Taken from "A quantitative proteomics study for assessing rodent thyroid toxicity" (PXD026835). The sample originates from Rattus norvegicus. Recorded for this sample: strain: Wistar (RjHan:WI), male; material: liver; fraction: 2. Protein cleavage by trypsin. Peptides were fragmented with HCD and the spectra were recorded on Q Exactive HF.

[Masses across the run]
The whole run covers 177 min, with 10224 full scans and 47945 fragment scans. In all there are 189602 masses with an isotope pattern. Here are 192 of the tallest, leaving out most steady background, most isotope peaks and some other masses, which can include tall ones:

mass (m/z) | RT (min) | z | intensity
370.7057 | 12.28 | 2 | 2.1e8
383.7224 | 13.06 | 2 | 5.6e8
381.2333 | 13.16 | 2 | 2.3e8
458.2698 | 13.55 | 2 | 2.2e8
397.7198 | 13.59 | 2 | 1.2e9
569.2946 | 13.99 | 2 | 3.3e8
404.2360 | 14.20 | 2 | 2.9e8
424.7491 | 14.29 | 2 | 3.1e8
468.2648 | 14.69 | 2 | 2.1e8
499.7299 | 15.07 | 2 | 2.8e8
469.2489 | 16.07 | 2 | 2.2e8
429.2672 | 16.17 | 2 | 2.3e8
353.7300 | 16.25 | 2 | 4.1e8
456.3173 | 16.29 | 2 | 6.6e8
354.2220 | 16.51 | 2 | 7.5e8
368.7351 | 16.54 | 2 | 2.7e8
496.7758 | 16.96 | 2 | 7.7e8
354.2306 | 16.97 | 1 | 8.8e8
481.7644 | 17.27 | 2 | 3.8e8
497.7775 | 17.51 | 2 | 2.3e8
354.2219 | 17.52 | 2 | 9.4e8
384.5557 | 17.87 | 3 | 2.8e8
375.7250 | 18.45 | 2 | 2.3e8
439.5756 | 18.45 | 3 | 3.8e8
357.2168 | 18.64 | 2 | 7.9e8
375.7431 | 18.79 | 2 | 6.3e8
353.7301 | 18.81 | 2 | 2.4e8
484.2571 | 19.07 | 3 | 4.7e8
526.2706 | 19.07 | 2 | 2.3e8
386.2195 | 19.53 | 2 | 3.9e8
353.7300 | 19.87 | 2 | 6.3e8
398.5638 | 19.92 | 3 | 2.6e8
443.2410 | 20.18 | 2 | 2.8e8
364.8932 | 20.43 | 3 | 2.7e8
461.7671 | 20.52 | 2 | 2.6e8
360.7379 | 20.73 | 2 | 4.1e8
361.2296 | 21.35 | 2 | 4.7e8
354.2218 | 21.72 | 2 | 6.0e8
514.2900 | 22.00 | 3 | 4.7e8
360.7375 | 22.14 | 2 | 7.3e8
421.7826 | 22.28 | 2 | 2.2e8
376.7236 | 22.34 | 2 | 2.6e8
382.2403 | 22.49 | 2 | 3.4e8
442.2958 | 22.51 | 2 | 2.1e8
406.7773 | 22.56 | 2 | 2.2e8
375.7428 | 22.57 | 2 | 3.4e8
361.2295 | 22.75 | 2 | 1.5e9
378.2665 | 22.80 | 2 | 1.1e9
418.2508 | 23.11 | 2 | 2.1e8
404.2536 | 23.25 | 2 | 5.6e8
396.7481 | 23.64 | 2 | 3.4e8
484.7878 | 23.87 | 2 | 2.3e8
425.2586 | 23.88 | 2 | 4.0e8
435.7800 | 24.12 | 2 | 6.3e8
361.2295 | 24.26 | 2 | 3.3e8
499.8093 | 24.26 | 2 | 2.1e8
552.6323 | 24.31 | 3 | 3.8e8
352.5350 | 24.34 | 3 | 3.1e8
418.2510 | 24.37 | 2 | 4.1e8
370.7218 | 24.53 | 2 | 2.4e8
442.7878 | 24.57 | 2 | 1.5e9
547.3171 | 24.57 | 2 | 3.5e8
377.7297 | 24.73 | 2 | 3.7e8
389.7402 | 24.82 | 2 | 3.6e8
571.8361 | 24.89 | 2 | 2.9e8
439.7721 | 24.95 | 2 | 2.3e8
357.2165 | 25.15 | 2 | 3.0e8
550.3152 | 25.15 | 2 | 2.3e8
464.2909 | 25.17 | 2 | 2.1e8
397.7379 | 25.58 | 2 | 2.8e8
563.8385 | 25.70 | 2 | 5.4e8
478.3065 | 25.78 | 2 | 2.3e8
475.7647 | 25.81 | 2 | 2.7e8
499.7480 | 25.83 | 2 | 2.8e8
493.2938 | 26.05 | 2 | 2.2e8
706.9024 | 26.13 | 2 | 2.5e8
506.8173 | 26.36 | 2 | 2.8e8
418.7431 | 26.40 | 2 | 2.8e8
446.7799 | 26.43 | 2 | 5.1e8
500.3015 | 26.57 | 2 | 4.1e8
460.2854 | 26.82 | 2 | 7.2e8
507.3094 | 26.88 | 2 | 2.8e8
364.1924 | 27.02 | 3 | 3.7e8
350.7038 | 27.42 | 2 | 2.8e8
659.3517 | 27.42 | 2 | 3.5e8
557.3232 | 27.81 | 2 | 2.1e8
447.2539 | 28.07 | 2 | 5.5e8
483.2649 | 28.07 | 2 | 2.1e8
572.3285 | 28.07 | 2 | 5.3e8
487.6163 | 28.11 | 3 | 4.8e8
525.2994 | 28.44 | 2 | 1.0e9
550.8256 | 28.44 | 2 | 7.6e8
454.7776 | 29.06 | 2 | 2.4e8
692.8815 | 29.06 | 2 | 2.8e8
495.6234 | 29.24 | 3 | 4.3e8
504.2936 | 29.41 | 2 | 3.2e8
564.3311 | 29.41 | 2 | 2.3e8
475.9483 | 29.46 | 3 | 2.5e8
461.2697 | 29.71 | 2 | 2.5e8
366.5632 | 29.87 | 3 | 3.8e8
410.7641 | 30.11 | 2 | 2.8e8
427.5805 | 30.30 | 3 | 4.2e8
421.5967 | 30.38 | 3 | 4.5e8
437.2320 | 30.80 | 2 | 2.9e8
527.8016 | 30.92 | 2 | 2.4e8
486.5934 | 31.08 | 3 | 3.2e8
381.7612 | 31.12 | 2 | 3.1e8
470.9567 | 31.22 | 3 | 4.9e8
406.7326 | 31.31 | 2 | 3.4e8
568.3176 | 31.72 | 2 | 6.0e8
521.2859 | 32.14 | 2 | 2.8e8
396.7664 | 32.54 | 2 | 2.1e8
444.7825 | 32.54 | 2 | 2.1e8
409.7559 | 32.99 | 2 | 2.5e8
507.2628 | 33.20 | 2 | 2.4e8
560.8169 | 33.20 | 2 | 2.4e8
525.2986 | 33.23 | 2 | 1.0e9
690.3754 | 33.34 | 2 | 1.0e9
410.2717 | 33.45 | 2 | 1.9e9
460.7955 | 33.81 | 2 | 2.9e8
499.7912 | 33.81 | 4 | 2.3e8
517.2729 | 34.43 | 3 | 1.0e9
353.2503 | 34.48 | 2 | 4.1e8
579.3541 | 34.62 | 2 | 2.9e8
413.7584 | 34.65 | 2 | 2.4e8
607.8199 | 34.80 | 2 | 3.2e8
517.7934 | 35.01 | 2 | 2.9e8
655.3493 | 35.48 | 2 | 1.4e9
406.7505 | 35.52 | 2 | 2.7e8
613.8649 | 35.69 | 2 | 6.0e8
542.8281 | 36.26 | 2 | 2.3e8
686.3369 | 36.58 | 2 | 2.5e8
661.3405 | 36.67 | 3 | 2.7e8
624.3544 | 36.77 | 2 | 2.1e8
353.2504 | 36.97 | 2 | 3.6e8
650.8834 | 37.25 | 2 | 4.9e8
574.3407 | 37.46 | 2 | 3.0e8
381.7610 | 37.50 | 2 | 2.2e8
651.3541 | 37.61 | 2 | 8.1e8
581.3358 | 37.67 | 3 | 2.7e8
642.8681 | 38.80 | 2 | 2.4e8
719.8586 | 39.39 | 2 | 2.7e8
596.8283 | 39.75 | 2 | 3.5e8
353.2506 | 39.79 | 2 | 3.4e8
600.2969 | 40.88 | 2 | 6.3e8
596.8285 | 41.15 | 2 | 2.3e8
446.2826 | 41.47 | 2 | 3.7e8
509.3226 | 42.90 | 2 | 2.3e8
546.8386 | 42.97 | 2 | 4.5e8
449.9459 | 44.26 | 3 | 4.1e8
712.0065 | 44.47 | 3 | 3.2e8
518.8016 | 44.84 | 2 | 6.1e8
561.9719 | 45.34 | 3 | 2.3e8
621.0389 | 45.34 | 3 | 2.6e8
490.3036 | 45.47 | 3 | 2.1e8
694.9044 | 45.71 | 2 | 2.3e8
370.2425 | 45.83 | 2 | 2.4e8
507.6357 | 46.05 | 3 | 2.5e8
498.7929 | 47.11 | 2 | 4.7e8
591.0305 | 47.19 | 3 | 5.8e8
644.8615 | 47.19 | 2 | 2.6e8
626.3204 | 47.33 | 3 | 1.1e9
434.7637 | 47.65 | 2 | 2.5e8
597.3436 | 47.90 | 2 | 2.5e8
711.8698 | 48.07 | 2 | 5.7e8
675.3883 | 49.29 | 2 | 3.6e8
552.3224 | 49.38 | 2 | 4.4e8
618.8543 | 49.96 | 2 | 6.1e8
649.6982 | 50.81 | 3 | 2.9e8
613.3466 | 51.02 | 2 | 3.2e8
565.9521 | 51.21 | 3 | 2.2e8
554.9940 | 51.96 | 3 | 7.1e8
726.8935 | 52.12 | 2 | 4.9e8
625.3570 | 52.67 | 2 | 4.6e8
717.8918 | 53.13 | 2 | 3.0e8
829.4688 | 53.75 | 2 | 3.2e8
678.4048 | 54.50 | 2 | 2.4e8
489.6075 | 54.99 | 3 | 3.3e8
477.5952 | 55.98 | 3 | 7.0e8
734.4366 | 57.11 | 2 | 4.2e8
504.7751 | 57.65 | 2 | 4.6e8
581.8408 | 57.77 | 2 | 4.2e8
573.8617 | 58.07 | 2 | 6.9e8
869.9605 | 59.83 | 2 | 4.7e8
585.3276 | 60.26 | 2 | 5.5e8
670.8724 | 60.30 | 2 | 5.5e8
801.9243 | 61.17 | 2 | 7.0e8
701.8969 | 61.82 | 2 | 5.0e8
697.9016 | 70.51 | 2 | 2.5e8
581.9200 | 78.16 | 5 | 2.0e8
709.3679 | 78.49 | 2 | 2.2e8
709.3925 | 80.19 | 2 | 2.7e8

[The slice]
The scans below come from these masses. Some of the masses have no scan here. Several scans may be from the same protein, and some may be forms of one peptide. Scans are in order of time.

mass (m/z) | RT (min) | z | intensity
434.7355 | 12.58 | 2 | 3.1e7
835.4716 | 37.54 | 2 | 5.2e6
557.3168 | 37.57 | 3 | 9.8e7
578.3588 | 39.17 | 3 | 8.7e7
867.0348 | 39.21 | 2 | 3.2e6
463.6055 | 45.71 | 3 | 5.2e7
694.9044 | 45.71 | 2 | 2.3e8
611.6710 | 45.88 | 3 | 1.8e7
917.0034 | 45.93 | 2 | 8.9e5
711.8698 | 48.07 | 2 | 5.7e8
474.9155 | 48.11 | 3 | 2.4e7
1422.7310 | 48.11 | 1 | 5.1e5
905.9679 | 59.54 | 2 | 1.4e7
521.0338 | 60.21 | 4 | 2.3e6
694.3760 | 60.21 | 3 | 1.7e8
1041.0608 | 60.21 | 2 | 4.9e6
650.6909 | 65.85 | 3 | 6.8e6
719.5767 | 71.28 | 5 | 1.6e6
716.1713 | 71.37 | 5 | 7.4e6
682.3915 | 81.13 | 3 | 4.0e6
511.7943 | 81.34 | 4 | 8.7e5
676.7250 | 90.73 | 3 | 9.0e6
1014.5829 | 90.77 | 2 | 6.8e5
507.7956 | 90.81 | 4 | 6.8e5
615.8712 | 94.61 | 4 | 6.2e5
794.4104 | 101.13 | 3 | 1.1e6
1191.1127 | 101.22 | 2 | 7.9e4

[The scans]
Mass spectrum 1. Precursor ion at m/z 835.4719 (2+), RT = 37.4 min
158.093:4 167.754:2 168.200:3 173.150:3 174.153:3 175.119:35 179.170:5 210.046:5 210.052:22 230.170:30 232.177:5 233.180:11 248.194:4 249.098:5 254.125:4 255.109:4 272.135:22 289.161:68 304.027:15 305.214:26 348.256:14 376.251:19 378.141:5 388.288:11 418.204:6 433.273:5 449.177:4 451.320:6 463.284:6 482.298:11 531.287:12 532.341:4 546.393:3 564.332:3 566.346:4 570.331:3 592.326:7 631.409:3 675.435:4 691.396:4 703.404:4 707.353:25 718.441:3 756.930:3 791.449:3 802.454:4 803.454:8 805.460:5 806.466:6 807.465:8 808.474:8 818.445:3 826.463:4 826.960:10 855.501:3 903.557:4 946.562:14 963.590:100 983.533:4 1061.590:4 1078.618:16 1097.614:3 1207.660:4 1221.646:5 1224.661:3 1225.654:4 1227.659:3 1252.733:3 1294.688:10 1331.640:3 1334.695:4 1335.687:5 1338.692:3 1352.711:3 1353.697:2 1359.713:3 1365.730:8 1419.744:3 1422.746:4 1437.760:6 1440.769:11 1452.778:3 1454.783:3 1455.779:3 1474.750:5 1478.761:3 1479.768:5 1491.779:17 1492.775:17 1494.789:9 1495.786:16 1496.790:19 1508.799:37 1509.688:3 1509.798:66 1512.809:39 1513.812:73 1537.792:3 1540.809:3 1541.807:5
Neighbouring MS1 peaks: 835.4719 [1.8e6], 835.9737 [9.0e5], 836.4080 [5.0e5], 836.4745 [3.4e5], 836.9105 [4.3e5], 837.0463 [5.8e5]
Top hit: (+304.21)-ASEDK(+304.21)LENR
How sure: high
Explained peaks:
y1 175.12
y2 289.16
y3 418.20
y4 531.29
y5 963.59
y5++ 482.30
y6 1078.62
y7 1207.66
y8 1294.69
b1 376.25
b2 463.28
b3 592.33
b4 707.35
b5++ 570.33
b6 1252.73
b7++ 691.40
y1-NH3 158.09
y2-NH3 272.14
y5-NH3 946.56
y6-NH3 1061.59
a1 348.26
a3 564.33
prec-H2O++ 826.46
prec-NH3++ 826.96
int. K(+304.21)LE 675.44
whole tag 305.21

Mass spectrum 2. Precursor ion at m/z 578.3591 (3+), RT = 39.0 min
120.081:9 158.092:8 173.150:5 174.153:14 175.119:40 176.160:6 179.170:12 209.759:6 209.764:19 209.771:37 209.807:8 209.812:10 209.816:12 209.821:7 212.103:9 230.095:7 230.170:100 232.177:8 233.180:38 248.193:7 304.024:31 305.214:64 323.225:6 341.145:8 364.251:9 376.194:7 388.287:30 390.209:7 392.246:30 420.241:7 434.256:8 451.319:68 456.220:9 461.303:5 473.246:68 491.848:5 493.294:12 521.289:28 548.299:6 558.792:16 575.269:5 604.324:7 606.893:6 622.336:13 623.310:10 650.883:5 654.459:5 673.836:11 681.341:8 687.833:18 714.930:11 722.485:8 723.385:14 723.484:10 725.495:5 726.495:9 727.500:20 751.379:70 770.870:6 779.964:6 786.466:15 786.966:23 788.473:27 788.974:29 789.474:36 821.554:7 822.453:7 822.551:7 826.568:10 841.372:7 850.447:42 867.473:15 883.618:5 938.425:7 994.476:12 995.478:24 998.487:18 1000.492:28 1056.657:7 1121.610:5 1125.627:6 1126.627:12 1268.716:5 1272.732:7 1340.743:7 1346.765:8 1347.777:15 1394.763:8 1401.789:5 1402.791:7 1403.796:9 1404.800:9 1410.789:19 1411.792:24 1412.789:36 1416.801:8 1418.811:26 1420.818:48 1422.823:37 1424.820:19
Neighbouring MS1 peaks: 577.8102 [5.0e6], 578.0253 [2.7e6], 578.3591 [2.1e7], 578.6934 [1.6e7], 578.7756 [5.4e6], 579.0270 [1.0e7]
Top hit: (+304.21)-SETEVK(+304.21)K(+304.21)
How sure: high
Explained peaks:
y1 451.32
y2 883.62
y3++ 491.85
y5++ 606.89
b1 392.25
b2 521.29
b3 622.34
b4 751.38
b5 850.45
b3-H2O 604.32
a1 364.25
a2 493.29
a4 723.39
a5 822.45
whole tag 305.21
Apparently also in the isolation window: (+304.21)-EWRPQDEEPC(+57.02)AHPNSR (4+, m/z 578.78): y1 175.12, y3 376.19, y4 473.25, y6 681.34, y7 841.37, y8 938.43

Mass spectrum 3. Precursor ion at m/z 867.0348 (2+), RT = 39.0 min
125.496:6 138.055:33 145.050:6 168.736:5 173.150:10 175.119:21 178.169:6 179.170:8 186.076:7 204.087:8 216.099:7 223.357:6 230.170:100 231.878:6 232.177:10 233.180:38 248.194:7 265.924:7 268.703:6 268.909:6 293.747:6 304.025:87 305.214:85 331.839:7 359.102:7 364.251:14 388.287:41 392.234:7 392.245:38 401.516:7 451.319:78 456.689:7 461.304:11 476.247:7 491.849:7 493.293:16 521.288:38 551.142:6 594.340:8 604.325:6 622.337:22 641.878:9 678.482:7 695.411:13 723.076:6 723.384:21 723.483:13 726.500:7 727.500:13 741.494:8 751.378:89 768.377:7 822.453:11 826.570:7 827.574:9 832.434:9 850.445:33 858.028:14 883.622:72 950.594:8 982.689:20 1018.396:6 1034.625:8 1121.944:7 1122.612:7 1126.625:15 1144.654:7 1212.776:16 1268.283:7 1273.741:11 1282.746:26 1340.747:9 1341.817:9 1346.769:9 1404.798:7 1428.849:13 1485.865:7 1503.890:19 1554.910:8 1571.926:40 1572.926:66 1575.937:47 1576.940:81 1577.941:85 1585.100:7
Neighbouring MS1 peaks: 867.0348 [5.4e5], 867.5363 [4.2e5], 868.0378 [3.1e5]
Same neutral mass as scan 2, in a different charge state and at about the same time. Recurring here: scan 2's b1, b2, b3, b4, b5, y1 and y2.
Top hit: (+304.21)-SETEVK(+304.21)K(+304.21)
How sure: high
Explained peaks:
y1 451.32
y2 883.62
y3 982.69
y5 1212.78
y6 1341.82
b1 392.25
b2 521.29
b3 622.34
b4 751.38
b5 850.45
b6 1282.75
b6++ 641.88
b3-H2O 604.33
b5-H2O 832.43
a1 364.25
a2 493.29
a3 594.34
a4 723.38
a5 822.45
prec-H2O++ 858.03
whole tag 305.21

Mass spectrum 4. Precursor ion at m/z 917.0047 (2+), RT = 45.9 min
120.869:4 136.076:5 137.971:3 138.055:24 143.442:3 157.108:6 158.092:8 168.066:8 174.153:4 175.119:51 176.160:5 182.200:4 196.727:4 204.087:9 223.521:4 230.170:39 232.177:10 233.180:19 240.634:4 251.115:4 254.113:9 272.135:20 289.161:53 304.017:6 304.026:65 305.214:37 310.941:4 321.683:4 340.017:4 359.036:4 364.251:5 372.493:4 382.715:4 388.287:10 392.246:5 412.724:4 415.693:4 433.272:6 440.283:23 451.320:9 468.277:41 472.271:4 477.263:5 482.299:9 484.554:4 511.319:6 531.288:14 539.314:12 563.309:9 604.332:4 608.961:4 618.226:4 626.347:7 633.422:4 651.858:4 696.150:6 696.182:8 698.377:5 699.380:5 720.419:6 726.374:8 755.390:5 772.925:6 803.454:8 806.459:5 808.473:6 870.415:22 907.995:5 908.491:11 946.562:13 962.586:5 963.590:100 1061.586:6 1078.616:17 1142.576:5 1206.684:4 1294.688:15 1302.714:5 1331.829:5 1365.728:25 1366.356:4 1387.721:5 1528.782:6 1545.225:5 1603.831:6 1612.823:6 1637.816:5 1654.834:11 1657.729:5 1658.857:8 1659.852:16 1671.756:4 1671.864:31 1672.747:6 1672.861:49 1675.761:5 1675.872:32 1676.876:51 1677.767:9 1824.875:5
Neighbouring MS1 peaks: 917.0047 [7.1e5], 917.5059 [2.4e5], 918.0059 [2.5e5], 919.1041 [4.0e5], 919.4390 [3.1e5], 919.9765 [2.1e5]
Compared with scan 1, the neutral mass is about 163.07 Da heavier. Recurring here: scan 1's y1, y2, y4, y5, y5++, y6 and y8. Shifted by that mass, divided by the ion's charge: that scan's b1 to 539.31 (b2 here), b2 to 626.35 (b3 here), b3 to 755.39 (b4 here), b4 to 870.42 (b5 here), b5++ to 651.86 (b6++ here).
Top hit: (+304.21)-YASEDK(+304.21)LENR
How sure: high
Explained peaks:
y1 175.12
y2 289.16
y4 531.29
y5 963.59
y5++ 482.30
y6 1078.62
y7++ 604.33
y8 1294.69
y9 1365.73
b1 468.28
b2 539.31
b3 626.35
b4 755.39
b5 870.42
b6 1302.71
b6++ 651.86
b8++ 772.93
y1-H2O 157.11
y1-NH3 158.09
y2-NH3 272.14
y5-NH3 946.56
y6-NH3 1061.59
a1 440.28
a2 511.32
prec-H2O++ 908.00
prec-NH3++ 908.49
Imm-Y 136.08
whole tag 305.21

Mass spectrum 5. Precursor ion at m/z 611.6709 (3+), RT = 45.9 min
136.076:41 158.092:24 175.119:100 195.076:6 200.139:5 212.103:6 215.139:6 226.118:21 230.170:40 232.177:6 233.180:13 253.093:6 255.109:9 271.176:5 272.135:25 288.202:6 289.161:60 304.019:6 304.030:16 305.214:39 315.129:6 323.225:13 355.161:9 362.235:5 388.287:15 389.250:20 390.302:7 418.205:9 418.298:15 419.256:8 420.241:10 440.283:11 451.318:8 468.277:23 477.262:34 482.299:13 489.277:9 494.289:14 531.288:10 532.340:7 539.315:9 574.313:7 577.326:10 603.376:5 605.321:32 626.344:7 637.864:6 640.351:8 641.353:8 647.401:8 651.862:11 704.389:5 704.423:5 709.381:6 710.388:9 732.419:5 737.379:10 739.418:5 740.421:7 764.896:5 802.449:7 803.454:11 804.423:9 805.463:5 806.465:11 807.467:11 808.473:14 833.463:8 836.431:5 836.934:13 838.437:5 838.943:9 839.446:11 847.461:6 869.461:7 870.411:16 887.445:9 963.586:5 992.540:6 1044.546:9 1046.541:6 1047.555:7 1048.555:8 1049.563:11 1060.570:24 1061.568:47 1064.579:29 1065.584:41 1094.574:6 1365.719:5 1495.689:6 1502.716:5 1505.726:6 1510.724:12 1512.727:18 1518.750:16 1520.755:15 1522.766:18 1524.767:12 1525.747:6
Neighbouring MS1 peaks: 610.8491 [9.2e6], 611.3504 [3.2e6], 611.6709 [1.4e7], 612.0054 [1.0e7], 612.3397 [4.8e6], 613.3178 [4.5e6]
Same neutral mass as scan 4, at another charge and at about the same time. Shared peaks include scan 4's b5, b6++, y1, y2, y4, y5, y5++ and y9.
Top hit: (+304.21)-YASEDK(+304.21)LENR
How sure: high
Explained peaks:
y1 175.12
y2 289.16
y3 418.21
y4 531.29
y5 963.59
y5++ 482.30
y9 1365.72
b1 468.28
b2 539.32
b3 626.34
b5 870.41
b6++ 651.86
y1-NH3 158.09
y2-NH3 272.14
b4-H2O 737.38
a1 440.28
Imm-Y 136.08
whole tag 305.21

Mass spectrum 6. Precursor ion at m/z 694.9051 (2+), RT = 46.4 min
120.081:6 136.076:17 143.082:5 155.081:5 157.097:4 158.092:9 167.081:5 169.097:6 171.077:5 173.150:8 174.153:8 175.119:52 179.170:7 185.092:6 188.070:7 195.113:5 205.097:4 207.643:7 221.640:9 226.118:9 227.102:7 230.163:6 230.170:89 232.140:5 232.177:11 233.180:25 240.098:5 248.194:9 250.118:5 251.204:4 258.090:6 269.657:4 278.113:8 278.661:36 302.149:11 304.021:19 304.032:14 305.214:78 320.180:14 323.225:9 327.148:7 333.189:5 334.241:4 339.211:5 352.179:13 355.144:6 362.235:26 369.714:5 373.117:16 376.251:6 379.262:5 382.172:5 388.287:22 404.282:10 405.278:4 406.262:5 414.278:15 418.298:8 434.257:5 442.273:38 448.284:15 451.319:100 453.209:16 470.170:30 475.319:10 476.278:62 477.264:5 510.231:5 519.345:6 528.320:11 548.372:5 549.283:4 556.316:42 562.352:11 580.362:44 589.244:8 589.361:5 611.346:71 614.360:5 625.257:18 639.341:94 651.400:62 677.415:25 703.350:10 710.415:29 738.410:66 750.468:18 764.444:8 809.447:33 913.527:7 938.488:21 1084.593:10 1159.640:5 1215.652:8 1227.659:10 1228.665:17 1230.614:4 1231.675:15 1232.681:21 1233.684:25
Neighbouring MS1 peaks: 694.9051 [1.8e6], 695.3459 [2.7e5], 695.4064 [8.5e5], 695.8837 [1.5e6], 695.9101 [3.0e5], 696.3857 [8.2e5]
Top hit: (+304.21)-GNYVAEK(+304.21)
How sure: high
Explained peaks:
y1 451.32
y2 580.36
y3 651.40
y4 750.47
y5 913.53
b1 362.24
b2 476.28
b3 639.34
b4 738.41
b5 809.45
b6 938.49
y2-H2O 562.35
a1 334.24
a2 448.28
a3 611.35
a4 710.42
Imm-Y 136.08
whole tag 305.21

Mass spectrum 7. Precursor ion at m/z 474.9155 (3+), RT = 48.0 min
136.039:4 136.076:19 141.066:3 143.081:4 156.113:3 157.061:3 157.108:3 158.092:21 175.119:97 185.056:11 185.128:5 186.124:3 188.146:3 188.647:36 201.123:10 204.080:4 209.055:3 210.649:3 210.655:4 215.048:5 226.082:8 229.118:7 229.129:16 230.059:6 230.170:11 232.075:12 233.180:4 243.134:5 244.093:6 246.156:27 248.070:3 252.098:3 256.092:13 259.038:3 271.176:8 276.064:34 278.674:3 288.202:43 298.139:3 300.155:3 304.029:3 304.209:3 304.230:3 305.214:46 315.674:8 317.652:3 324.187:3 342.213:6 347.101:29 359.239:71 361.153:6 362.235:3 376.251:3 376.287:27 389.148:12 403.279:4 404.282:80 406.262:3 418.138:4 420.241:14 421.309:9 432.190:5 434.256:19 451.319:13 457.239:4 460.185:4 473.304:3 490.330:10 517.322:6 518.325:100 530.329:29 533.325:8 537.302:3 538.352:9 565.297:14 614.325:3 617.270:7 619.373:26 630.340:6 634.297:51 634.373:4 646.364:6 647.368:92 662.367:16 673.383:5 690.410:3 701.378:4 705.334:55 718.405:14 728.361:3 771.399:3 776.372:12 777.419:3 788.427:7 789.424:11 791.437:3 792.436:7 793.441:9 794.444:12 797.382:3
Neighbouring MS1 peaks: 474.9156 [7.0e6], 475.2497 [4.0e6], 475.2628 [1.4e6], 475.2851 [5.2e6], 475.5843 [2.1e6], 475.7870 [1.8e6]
Top hit: (+304.21)-VNEAAC(+57.02)DIAR
How sure: high
Explained peaks:
y1 175.12
y2 246.16
y3 359.24
y5 634.30
y5++ 317.65
y6 705.33
y7 776.37
b1 404.28
b2 518.33
b3 647.37
b4 718.41
y1-H2O 157.11
y1-NH3 158.09
y2-NH3 229.13
y3-NH3 342.21
y4-NH3 457.24
y5-NH3 617.27
b3-NH3 630.34
b4-NH3 701.38
a1 376.29
a2 490.33
a3 619.37
a4 690.41
int. AA 143.08
int. IA 185.13
int. DI-CO 201.12
int. AC(+57.02)-CO 204.08
int. NE-H2O 226.08
int. DI 229.12
int. AC(+57.02) 232.08
int. NE 244.09
int. C(+57.02)D-CO 248.07
int. C(+57.02)D 276.06
int. DIA 300.16
int. AC(+57.02)D 347.10
int. C(+57.02)DI 389.15
int. AAC(+57.02)D 418.14
int. AC(+57.02)DI 460.19
whole tag 305.21

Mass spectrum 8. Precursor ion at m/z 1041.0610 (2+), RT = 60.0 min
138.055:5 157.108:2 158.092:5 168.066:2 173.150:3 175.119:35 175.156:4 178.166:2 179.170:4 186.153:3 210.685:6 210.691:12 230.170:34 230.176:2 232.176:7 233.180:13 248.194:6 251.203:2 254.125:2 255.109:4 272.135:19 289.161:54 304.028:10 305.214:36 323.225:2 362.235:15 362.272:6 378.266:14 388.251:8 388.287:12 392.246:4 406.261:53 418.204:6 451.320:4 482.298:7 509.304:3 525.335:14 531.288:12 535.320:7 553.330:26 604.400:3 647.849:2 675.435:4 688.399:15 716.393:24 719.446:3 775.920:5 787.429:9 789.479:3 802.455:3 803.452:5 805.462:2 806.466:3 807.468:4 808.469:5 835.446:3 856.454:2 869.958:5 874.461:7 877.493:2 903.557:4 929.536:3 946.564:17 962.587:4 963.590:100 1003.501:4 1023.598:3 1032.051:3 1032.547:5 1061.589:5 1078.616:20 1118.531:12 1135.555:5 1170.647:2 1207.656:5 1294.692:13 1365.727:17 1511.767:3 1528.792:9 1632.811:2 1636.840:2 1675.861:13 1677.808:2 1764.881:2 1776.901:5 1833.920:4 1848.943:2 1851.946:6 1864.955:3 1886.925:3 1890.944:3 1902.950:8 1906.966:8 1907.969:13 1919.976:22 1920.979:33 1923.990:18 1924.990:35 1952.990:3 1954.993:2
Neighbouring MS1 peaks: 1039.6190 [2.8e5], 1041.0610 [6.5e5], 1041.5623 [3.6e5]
Relative to scan 4, the neutral mass is about 248.11 Da heavier. Recurring here: scan 4's y1, y2, y4, y5, y6, y8 and y9. Shifted by that mass: scan 4's b1 to 716.39 (b3 here), b2 to 787.43 (b4 here), b3 to 874.46 (b5 here), b4 to 1003.50 (b6 here), b5 to 1118.53 (b7 here).
Top hit: (+304.21)-TFYASEDK(+304.21)LENR
How sure: high
Explained peaks:
y1 175.12
y2 289.16
y3 418.20
y4 531.29
y5 963.59
y6 1078.62
y7 1207.66
y8 1294.69
y8++ 647.85
y9 1365.73
y10 1528.79
y11 1675.86
b1 406.26
b2 553.33
b3 716.39
b4 787.43
b5 874.46
b6 1003.50
b7 1118.53
b8++ 775.92
y1-H2O 157.11
y1-NH3 158.09
y2-NH3 272.14
y5-NH3 946.56
y6-NH3 1061.59
y10-NH3 1511.77
b2-H2O 535.32
b5-H2O 856.45
a1 378.27
a2 525.34
a3 688.40
prec-H2O++ 1032.05
prec-NH3++ 1032.55
int. K(+304.21)LE 675.44
int. K(+304.21)LEN 789.48
whole tag 305.21

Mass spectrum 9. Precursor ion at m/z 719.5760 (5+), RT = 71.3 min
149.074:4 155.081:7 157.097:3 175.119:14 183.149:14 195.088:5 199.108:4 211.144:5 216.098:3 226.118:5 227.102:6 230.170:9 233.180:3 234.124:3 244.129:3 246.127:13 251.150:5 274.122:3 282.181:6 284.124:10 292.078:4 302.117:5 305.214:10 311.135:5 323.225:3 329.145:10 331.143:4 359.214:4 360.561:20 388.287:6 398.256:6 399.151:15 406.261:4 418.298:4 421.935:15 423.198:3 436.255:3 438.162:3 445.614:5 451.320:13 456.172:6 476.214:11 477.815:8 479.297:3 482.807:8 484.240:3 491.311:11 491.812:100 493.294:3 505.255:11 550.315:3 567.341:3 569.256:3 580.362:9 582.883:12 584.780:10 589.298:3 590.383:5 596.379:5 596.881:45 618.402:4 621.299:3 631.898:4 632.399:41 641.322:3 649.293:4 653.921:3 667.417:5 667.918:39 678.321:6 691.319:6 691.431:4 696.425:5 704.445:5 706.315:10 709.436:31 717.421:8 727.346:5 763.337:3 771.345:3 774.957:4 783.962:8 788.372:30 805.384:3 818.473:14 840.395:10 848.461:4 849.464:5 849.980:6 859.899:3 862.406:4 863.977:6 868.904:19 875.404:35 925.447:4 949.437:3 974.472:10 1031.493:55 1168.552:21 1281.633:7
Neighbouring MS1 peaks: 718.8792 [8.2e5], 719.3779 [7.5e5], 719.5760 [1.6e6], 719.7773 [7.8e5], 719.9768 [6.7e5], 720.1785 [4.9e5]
Top hit: (+304.21)-TSGK(+304.21)PIAATM(+15.99)C(+57.02)IGPEGDLHGVSPGEC(+57.02)AVR as its M+2 isotope
How sure: fairly high
Explained peaks:
y1 175.12
y4 505.26
y6 691.32
y7 788.37
y8 875.40
y9 974.47
y10 1031.49
y11 1168.55
y11++ 584.78
y12 1281.63
y12++ 641.32
y14++ 727.35
y16++ 840.40
y17++ 868.90
y18++ 925.45
b1 406.26
b2 493.29
b3 550.32
b4++ 491.81
b6++ 596.88
b7++ 632.40
b8++ 667.92
y7-NH3 771.35
y17-H2O++ 859.90
b4-H2O++ 482.81
b9-H2O++ 709.44
int. GP 155.08
int. GV 157.10
int. PI-CO 183.15
int. HG 195.09
int. PE-CO 199.11
int. PI 211.14
int. AAT-H2O 226.12
int. PE 227.10
int. AAT 244.13
int. C(+57.02)I-CO 246.13
int. LH 251.15
int. C(+57.02)I 274.12
int. PIA 282.18
int. GPE 284.12
int. C(+57.02)IG 331.14
int. PEGD 399.15
int. GDLH 423.20
int. PEGDLH 649.29
whole tag 305.21

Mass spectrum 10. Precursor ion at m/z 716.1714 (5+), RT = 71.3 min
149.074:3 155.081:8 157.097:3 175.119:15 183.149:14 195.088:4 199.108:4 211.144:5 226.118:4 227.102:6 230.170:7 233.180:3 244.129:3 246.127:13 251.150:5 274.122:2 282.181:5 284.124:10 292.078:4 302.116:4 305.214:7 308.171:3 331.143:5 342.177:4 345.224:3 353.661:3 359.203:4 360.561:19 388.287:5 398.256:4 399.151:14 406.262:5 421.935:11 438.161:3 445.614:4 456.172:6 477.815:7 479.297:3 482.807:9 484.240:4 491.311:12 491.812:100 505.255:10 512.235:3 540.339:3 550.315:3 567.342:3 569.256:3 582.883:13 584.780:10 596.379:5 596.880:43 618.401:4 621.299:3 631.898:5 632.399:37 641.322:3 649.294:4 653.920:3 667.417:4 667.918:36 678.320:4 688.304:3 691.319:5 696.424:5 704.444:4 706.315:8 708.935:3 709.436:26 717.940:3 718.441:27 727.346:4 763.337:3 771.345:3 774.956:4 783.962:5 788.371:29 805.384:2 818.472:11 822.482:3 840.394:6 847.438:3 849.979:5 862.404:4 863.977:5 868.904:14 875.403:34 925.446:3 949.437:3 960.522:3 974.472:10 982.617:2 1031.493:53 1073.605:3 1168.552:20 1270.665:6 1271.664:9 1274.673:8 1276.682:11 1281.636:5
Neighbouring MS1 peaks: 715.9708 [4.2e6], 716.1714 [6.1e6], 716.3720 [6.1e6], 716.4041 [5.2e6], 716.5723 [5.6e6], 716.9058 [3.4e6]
Top hit: (+304.21)-TSGK(+304.21)PIAATMC(+57.02)IGPEGDLHGVSPGEC(+57.02)AVR as its M+1 isotope
How sure: high
Explained peaks:
y1 175.12
y3 345.22
y4 505.26
y6 691.32
y7 788.37
y8 875.40
y9 974.47
y10 1031.49
y11 1168.55
y11++ 584.78
y12 1281.64
y12++ 641.32
y14++ 727.35
y16++ 840.39
y17++ 868.90
y18++ 925.45
b1 406.26
b3 550.32
b4 982.62
b4++ 491.81
b5++ 540.34
b6++ 596.88
b7++ 632.40
b8++ 667.92
b9++ 718.44
b10++ 783.96
b11++ 863.98
y7-NH3 771.35
b4-H2O++ 482.81
b9-H2O++ 709.44
b10-H2O++ 774.96
int. GP 155.08
int. GV 157.10
int. PI-CO 183.15
int. HG 195.09
int. PE-CO 199.11
int. PI 211.14
int. AAT-H2O 226.12
int. PE 227.10
int. AAT 244.13
int. C(+57.02)I-CO 246.13
int. LH 251.15
int. C(+57.02)I 274.12
int. PIA 282.18
int. GPE 284.12
int. MC(+57.02) 292.08
int. LHG 308.17
int. C(+57.02)IG 331.14
int. PEGD 399.15
int. PEGDL 512.24
int. PEGDLH 649.29
whole tag 305.21

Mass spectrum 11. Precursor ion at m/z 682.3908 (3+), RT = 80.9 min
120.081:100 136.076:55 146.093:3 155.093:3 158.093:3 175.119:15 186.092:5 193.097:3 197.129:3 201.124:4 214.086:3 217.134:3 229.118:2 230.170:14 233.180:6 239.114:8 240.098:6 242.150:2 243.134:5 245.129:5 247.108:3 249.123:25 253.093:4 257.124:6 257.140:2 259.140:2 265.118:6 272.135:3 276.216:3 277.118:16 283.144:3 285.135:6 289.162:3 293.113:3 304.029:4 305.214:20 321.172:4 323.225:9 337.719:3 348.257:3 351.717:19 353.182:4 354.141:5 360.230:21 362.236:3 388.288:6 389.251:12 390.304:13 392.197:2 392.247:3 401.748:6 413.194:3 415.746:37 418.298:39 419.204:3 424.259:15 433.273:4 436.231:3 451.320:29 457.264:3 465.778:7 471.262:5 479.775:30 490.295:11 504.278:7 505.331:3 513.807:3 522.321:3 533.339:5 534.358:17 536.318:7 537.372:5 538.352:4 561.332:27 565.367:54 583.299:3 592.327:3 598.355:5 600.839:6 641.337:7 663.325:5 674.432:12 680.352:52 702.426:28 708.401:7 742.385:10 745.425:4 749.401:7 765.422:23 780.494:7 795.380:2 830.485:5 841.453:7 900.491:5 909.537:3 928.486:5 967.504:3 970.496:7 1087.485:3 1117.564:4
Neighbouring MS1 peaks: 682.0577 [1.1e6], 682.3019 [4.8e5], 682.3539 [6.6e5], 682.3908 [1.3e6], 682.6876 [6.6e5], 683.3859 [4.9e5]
Top hit: (+304.21)-IFHQQLEVFM(+15.99)K(+304.21) as its M+1 isotope
How sure: high
Explained peaks:
y1 451.32
y2 598.36
y3 745.43
b1 418.30
b2 565.37
b3 702.43
b3++ 351.72
b4 830.49
b4++ 415.75
b5++ 479.78
b6++ 536.32
b7++ 600.84
y2-CH4SO 534.36
y4-CH4SO 780.49
y5-CH4SO 909.54
b5-NH3++ 471.26
b7-NH3++ 592.33
a1 390.30
a2 537.37
a3 674.43
int. FHQ 413.19
Imm-F 120.08
whole tag 305.21

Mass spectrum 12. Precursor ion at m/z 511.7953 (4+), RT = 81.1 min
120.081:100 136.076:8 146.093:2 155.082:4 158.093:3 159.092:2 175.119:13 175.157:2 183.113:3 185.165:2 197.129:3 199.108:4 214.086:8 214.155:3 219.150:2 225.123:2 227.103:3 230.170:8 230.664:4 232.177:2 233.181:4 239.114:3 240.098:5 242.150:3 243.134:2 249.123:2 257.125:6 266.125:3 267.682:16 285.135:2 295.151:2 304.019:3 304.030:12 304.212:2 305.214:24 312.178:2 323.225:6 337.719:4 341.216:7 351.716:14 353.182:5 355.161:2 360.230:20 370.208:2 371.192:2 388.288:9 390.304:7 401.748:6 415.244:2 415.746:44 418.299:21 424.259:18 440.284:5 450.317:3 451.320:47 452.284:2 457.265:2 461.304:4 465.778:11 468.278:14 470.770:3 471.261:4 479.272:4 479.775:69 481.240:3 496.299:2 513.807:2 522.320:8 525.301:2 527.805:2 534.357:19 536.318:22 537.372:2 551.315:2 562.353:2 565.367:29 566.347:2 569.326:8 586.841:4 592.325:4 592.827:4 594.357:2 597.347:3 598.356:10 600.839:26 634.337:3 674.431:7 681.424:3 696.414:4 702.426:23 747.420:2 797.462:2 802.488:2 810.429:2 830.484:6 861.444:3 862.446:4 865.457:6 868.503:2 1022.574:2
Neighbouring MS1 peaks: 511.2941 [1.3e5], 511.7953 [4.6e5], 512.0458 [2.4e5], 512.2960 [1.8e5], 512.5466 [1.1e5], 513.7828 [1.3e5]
Top hit: (+304.21)-IFHQQLEVFM(+15.99)K(+304.21)
How sure: high
Explained peaks:
y1 451.32
y2 598.36
b1 418.30
b2 565.37
b3 702.43
b3++ 351.72
b4 830.48
b4++ 415.75
b5++ 479.78
b6++ 536.32
b7++ 600.84
y2-CH4SO 534.36
y3-CH4SO 681.42
b5-H2O++ 470.77
b5-NH3++ 471.26
b6-NH3++ 527.81
b7-NH3++ 592.33
a1 390.30
a2 537.37
a3 674.43
a4 802.49
int. QL-CO 214.16
int. LE-H2O 225.12
int. QL 242.15
int. LE 243.13
int. QQ 257.13
int. HQ 266.13
int. FH 285.14
int. QLE-H2O 353.18
int. QQL 370.21
int. QLE 371.19
Imm-F 120.08
whole tag 305.21
b7-NH3++ isotope 592.83

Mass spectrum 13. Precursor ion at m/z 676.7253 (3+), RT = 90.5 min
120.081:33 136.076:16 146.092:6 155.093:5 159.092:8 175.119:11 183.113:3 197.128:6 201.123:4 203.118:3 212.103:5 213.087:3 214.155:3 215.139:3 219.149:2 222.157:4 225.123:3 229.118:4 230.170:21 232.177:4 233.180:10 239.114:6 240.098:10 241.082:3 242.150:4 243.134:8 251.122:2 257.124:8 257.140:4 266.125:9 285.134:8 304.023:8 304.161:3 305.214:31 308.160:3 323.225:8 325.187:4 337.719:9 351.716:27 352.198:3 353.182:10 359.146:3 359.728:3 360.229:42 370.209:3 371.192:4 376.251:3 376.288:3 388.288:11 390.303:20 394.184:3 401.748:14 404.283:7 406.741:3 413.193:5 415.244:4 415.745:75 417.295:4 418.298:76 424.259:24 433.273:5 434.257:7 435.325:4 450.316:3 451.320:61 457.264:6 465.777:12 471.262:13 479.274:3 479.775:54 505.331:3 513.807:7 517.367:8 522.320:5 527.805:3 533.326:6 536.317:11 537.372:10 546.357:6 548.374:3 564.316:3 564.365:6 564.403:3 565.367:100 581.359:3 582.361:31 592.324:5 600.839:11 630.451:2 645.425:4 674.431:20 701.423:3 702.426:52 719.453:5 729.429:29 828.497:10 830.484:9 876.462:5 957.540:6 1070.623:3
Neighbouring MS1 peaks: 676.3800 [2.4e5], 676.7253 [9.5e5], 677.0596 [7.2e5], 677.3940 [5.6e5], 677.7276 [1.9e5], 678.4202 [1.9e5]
Relative to scan 12, this peptide measures about 16.00 Da lighter. The peaks in common include scan 12's b3, b3++, b4, b4++, b5++, b6++, b7++ and y1. Shifted by that mass: that scan's y2 to 582.36.
Top hit: (+304.21)-IFHQQLEVFMK(+304.21)
How sure: high
Explained peaks:
y1 451.32
y2 582.36
y3 729.43
y4 828.50
y5 957.54
y5++ 479.27
y6 1070.62
b1 418.30
b2 565.37
b3 702.43
b3++ 351.72
b4 830.48
b4++ 415.75
b5++ 479.78
b6++ 536.32
b7++ 600.84
b4-H2O++ 406.74
b5-NH3++ 471.26
b6-NH3++ 527.81
b7-NH3++ 592.32
a1 390.30
a2 537.37
a3 674.43
int. EV-CO 201.12
int. QL-CO 214.16
int. LE-CO 215.14
int. LE-H2O 225.12
int. EV 229.12
int. QL 242.15
int. LE 243.13
int. QQ 257.12
int. FH-CO 257.14
int. HQ 266.13
int. FH 285.13
int. QLE-H2O 353.18
int. QQL 370.21
int. QLE 371.19
int. HQQ 394.18
int. FHQ 413.19
Imm-F 120.08
whole tag 305.21

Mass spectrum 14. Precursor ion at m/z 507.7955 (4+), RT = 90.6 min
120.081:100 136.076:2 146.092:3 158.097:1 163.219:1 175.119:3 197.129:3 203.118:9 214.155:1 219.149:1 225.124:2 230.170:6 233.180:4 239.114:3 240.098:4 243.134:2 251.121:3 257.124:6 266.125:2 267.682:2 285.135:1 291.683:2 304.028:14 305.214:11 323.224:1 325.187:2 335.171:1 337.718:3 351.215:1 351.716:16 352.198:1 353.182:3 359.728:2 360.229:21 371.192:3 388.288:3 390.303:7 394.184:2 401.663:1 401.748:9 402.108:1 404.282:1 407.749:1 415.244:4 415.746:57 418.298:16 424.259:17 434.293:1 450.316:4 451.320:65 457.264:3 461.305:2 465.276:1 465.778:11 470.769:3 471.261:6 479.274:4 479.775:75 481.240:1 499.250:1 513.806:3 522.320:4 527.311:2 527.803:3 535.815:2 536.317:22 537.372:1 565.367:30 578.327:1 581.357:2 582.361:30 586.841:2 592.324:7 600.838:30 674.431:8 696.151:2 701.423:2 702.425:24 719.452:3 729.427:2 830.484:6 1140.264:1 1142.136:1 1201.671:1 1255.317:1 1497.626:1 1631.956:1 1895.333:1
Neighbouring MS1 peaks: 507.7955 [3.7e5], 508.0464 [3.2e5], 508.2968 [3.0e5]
The same neutral mass as scan 13, at another charge and at about the same time. Recurring here: scan 13's b4++, b5++, b6++, b7++, y1, y2, y3 and y5++.
Top hit: (+304.21)-IFHQQLEVFMK(+304.21)
How sure: high
Explained peaks:
y1 451.32
y2 582.36
y2++ 291.68
y3 729.43
y5++ 479.27
y6++ 535.82
b1 418.30
b2 565.37
b3 702.43
b3++ 351.72
b4 830.48
b4++ 415.75
b5++ 479.78
b6++ 536.32
b7++ 600.84
y1-NH3 434.29
b5-H2O++ 470.77
b5-NH3++ 471.26
b6-H2O++ 527.31
b6-NH3++ 527.80
b7-NH3++ 592.32
a1 390.30
a2 537.37
a3 674.43
int. LE-H2O 225.12
int. LE 243.13
int. QQ 257.12
int. HQ 266.13
int. FH 285.14
int. QLE-H2O 353.18
int. QLE 371.19
int. HQQ 394.18
int. QQLE 499.25
Imm-F 120.08
whole tag 305.21

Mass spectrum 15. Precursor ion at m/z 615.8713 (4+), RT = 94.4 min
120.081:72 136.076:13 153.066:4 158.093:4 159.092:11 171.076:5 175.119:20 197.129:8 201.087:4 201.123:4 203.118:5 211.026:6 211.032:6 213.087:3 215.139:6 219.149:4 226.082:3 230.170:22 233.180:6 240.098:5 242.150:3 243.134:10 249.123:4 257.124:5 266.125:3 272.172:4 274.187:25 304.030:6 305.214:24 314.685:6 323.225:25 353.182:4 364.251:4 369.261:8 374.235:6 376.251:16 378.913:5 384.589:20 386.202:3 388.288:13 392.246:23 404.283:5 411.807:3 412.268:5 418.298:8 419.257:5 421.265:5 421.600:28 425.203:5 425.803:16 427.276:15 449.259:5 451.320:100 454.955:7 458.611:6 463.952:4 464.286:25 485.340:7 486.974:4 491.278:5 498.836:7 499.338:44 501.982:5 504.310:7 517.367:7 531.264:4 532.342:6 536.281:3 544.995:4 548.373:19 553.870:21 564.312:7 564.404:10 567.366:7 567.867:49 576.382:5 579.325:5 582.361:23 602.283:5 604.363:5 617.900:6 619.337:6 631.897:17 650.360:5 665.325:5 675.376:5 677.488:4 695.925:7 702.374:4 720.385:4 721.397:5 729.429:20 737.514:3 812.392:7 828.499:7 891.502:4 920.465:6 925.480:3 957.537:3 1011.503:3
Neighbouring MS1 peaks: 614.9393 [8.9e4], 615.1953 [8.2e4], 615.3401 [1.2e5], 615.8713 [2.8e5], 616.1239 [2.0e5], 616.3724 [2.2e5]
Compared with scan 13, this peptide measures about 432.30 Da heavier. Shared peaks include that scan's y1, y2, y3, y4 and y5. Moved by the same mass, divided by the ion's charge: that scan's b3++ to 567.87 (b4++ here), b4++ to 631.90 (b5++ here), b5++ to 695.93 (b6++ here).
Top hit: (+304.21)-K(+304.21)IFHQQLEVFMK(+304.21)
How sure: high
Explained peaks:
y1 451.32
y2 582.36
y3 729.43
y4 828.50
y5 957.54
b1 737.51
b1++ 369.26
b2++ 425.80
b3++ 499.34
b4++ 567.87
b4+++ 378.91
b5++ 631.90
b5+++ 421.60
b6++ 695.93
b6+++ 464.29
b7+++ 501.98
b8+++ 545.00
int. LE-CO 215.14
int. QL 242.15
int. LE 243.13
int. QQ 257.12
int. HQ 266.13
Imm-F 120.08
whole tag 305.21

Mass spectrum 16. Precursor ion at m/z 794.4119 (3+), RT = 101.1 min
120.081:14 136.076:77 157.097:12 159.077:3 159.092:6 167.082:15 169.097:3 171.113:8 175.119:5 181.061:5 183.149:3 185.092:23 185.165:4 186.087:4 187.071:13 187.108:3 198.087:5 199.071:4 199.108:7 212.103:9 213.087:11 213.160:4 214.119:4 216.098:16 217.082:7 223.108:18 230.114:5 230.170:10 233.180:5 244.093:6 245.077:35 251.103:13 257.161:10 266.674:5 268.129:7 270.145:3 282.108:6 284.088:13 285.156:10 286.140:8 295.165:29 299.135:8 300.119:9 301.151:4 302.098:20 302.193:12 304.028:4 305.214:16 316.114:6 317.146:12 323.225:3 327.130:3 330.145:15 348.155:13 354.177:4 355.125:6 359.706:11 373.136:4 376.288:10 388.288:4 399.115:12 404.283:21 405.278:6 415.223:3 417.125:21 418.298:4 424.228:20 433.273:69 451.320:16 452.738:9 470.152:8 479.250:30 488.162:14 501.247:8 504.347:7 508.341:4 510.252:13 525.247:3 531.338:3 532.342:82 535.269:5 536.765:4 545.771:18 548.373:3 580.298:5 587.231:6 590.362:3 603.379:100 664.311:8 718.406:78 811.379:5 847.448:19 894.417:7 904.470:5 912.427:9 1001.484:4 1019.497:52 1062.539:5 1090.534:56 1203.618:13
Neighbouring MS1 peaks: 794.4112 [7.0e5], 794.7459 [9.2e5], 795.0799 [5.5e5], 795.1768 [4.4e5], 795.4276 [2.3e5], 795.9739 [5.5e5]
Top hit: (+304.21)-QVADEGDALVAGGVSQTPSYL
How sure: high
Explained peaks:
y2 295.17
y4 479.25
y5 580.30
b1 433.27
b2 532.34
b3 603.38
b4 718.41
b5 847.45
b6 904.47
b7 1019.50
b8 1090.53
b9 1203.62
b7-H2O 1001.48
a1 405.28
a2 504.35
a8 1062.54
int. GV 157.10
int. AD-CO 159.08
int. PS-H2O 167.08
int. VS-H2O 169.10
int. VA 171.11
int. PS 185.09
int. LV-CO 185.17
int. AGG 186.09
int. AD 187.07
int. VS 187.11
int. SQ-H2O 198.09
int. TP 199.11
int. QT-H2O 212.10
int. LV 213.16
int. GGV 214.12
int. SQ 216.10
int. DE-CO 217.08
int. SY-CO 223.11
int. QT 230.11
int. GDA 244.09
int. DE 245.08
int. SY 251.10
int. DEG-H2O 284.09
int. VAGG 285.16
int. VAD 286.14
int. SQT-H2O 299.14
int. GGVS 301.15
int. DEG 302.10
int. ADE 316.11
int. SQT 317.15
int. PSY-H2O 330.15
int. PSY 348.16
int. ADEG 373.14
int. DEGD 417.13
Imm-Y 136.08
whole tag 305.21

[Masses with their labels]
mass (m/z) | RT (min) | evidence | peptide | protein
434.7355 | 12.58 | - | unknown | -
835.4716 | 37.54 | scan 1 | (+304.21)-ASEDK(+304.21)LENR | Bhmt
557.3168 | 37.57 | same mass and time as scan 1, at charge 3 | (+304.21)-ASEDK(+304.21)LENR | Bhmt
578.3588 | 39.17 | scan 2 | (+304.21)-SETEVK(+304.21)K(+304.21) | Bhmt
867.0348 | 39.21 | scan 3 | (+304.21)-SETEVK(+304.21)K(+304.21) | Bhmt
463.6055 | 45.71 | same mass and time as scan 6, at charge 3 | (+304.21)-GNYVAEK(+304.21) | Bhmt
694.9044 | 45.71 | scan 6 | (+304.21)-GNYVAEK(+304.21) | Bhmt
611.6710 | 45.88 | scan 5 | (+304.21)-YASEDK(+304.21)LENR | Bhmt
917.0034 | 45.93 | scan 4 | (+304.21)-YASEDK(+304.21)LENR | Bhmt
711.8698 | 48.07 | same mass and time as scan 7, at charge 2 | (+304.21)-VNEAAC(+57.02)DIAR | Bhmt
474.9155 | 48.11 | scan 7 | (+304.21)-VNEAAC(+57.02)DIAR | Bhmt
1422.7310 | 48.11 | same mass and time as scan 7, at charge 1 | (+304.21)-VNEAAC(+57.02)DIAR | Bhmt
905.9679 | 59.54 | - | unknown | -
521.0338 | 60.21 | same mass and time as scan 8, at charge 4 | (+304.21)-TFYASEDK(+304.21)LENR | Bhmt
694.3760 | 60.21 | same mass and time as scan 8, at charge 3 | (+304.21)-TFYASEDK(+304.21)LENR | Bhmt
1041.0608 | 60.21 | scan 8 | (+304.21)-TFYASEDK(+304.21)LENR | Bhmt
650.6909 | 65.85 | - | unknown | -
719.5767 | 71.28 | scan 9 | (+304.21)-TSGK(+304.21)PIAATM(+15.99)C(+57.02)IGPEGDLHGVSPGEC(+57.02)AVR as its M+2 isotope | Bhmt
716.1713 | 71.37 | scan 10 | (+304.21)-TSGK(+304.21)PIAATMC(+57.02)IGPEGDLHGVSPGEC(+57.02)AVR as its M+1 isotope | Bhmt
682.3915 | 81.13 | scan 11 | (+304.21)-IFHQQLEVFM(+15.99)K(+304.21) as its M+1 isotope | Bhmt
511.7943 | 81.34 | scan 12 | (+304.21)-IFHQQLEVFM(+15.99)K(+304.21) | Bhmt
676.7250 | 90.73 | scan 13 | (+304.21)-IFHQQLEVFMK(+304.21) | Bhmt
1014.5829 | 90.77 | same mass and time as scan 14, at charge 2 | (+304.21)-IFHQQLEVFMK(+304.21) | Bhmt
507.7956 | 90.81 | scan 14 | (+304.21)-IFHQQLEVFMK(+304.21) | Bhmt
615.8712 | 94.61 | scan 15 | (+304.21)-K(+304.21)IFHQQLEVFMK(+304.21) | Bhmt
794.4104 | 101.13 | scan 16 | (+304.21)-QVADEGDALVAGGVSQTPSYL | Bhmt
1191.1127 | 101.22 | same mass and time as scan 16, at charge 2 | (+304.21)-QVADEGDALVAGGVSQTPSYL | Bhmt

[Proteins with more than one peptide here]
- Scans 1, 2, 3, 4, 5, 6, 7, 8, 9, 10, 11, 12, 13, 14, 15 and 16: 10 peptides of Betaine--homocysteine S-methyltransferase 1 (Bhmt, O09171). These scans cover residues 75-93, 99-129, 133-150 and 176-204 of its 407 residues.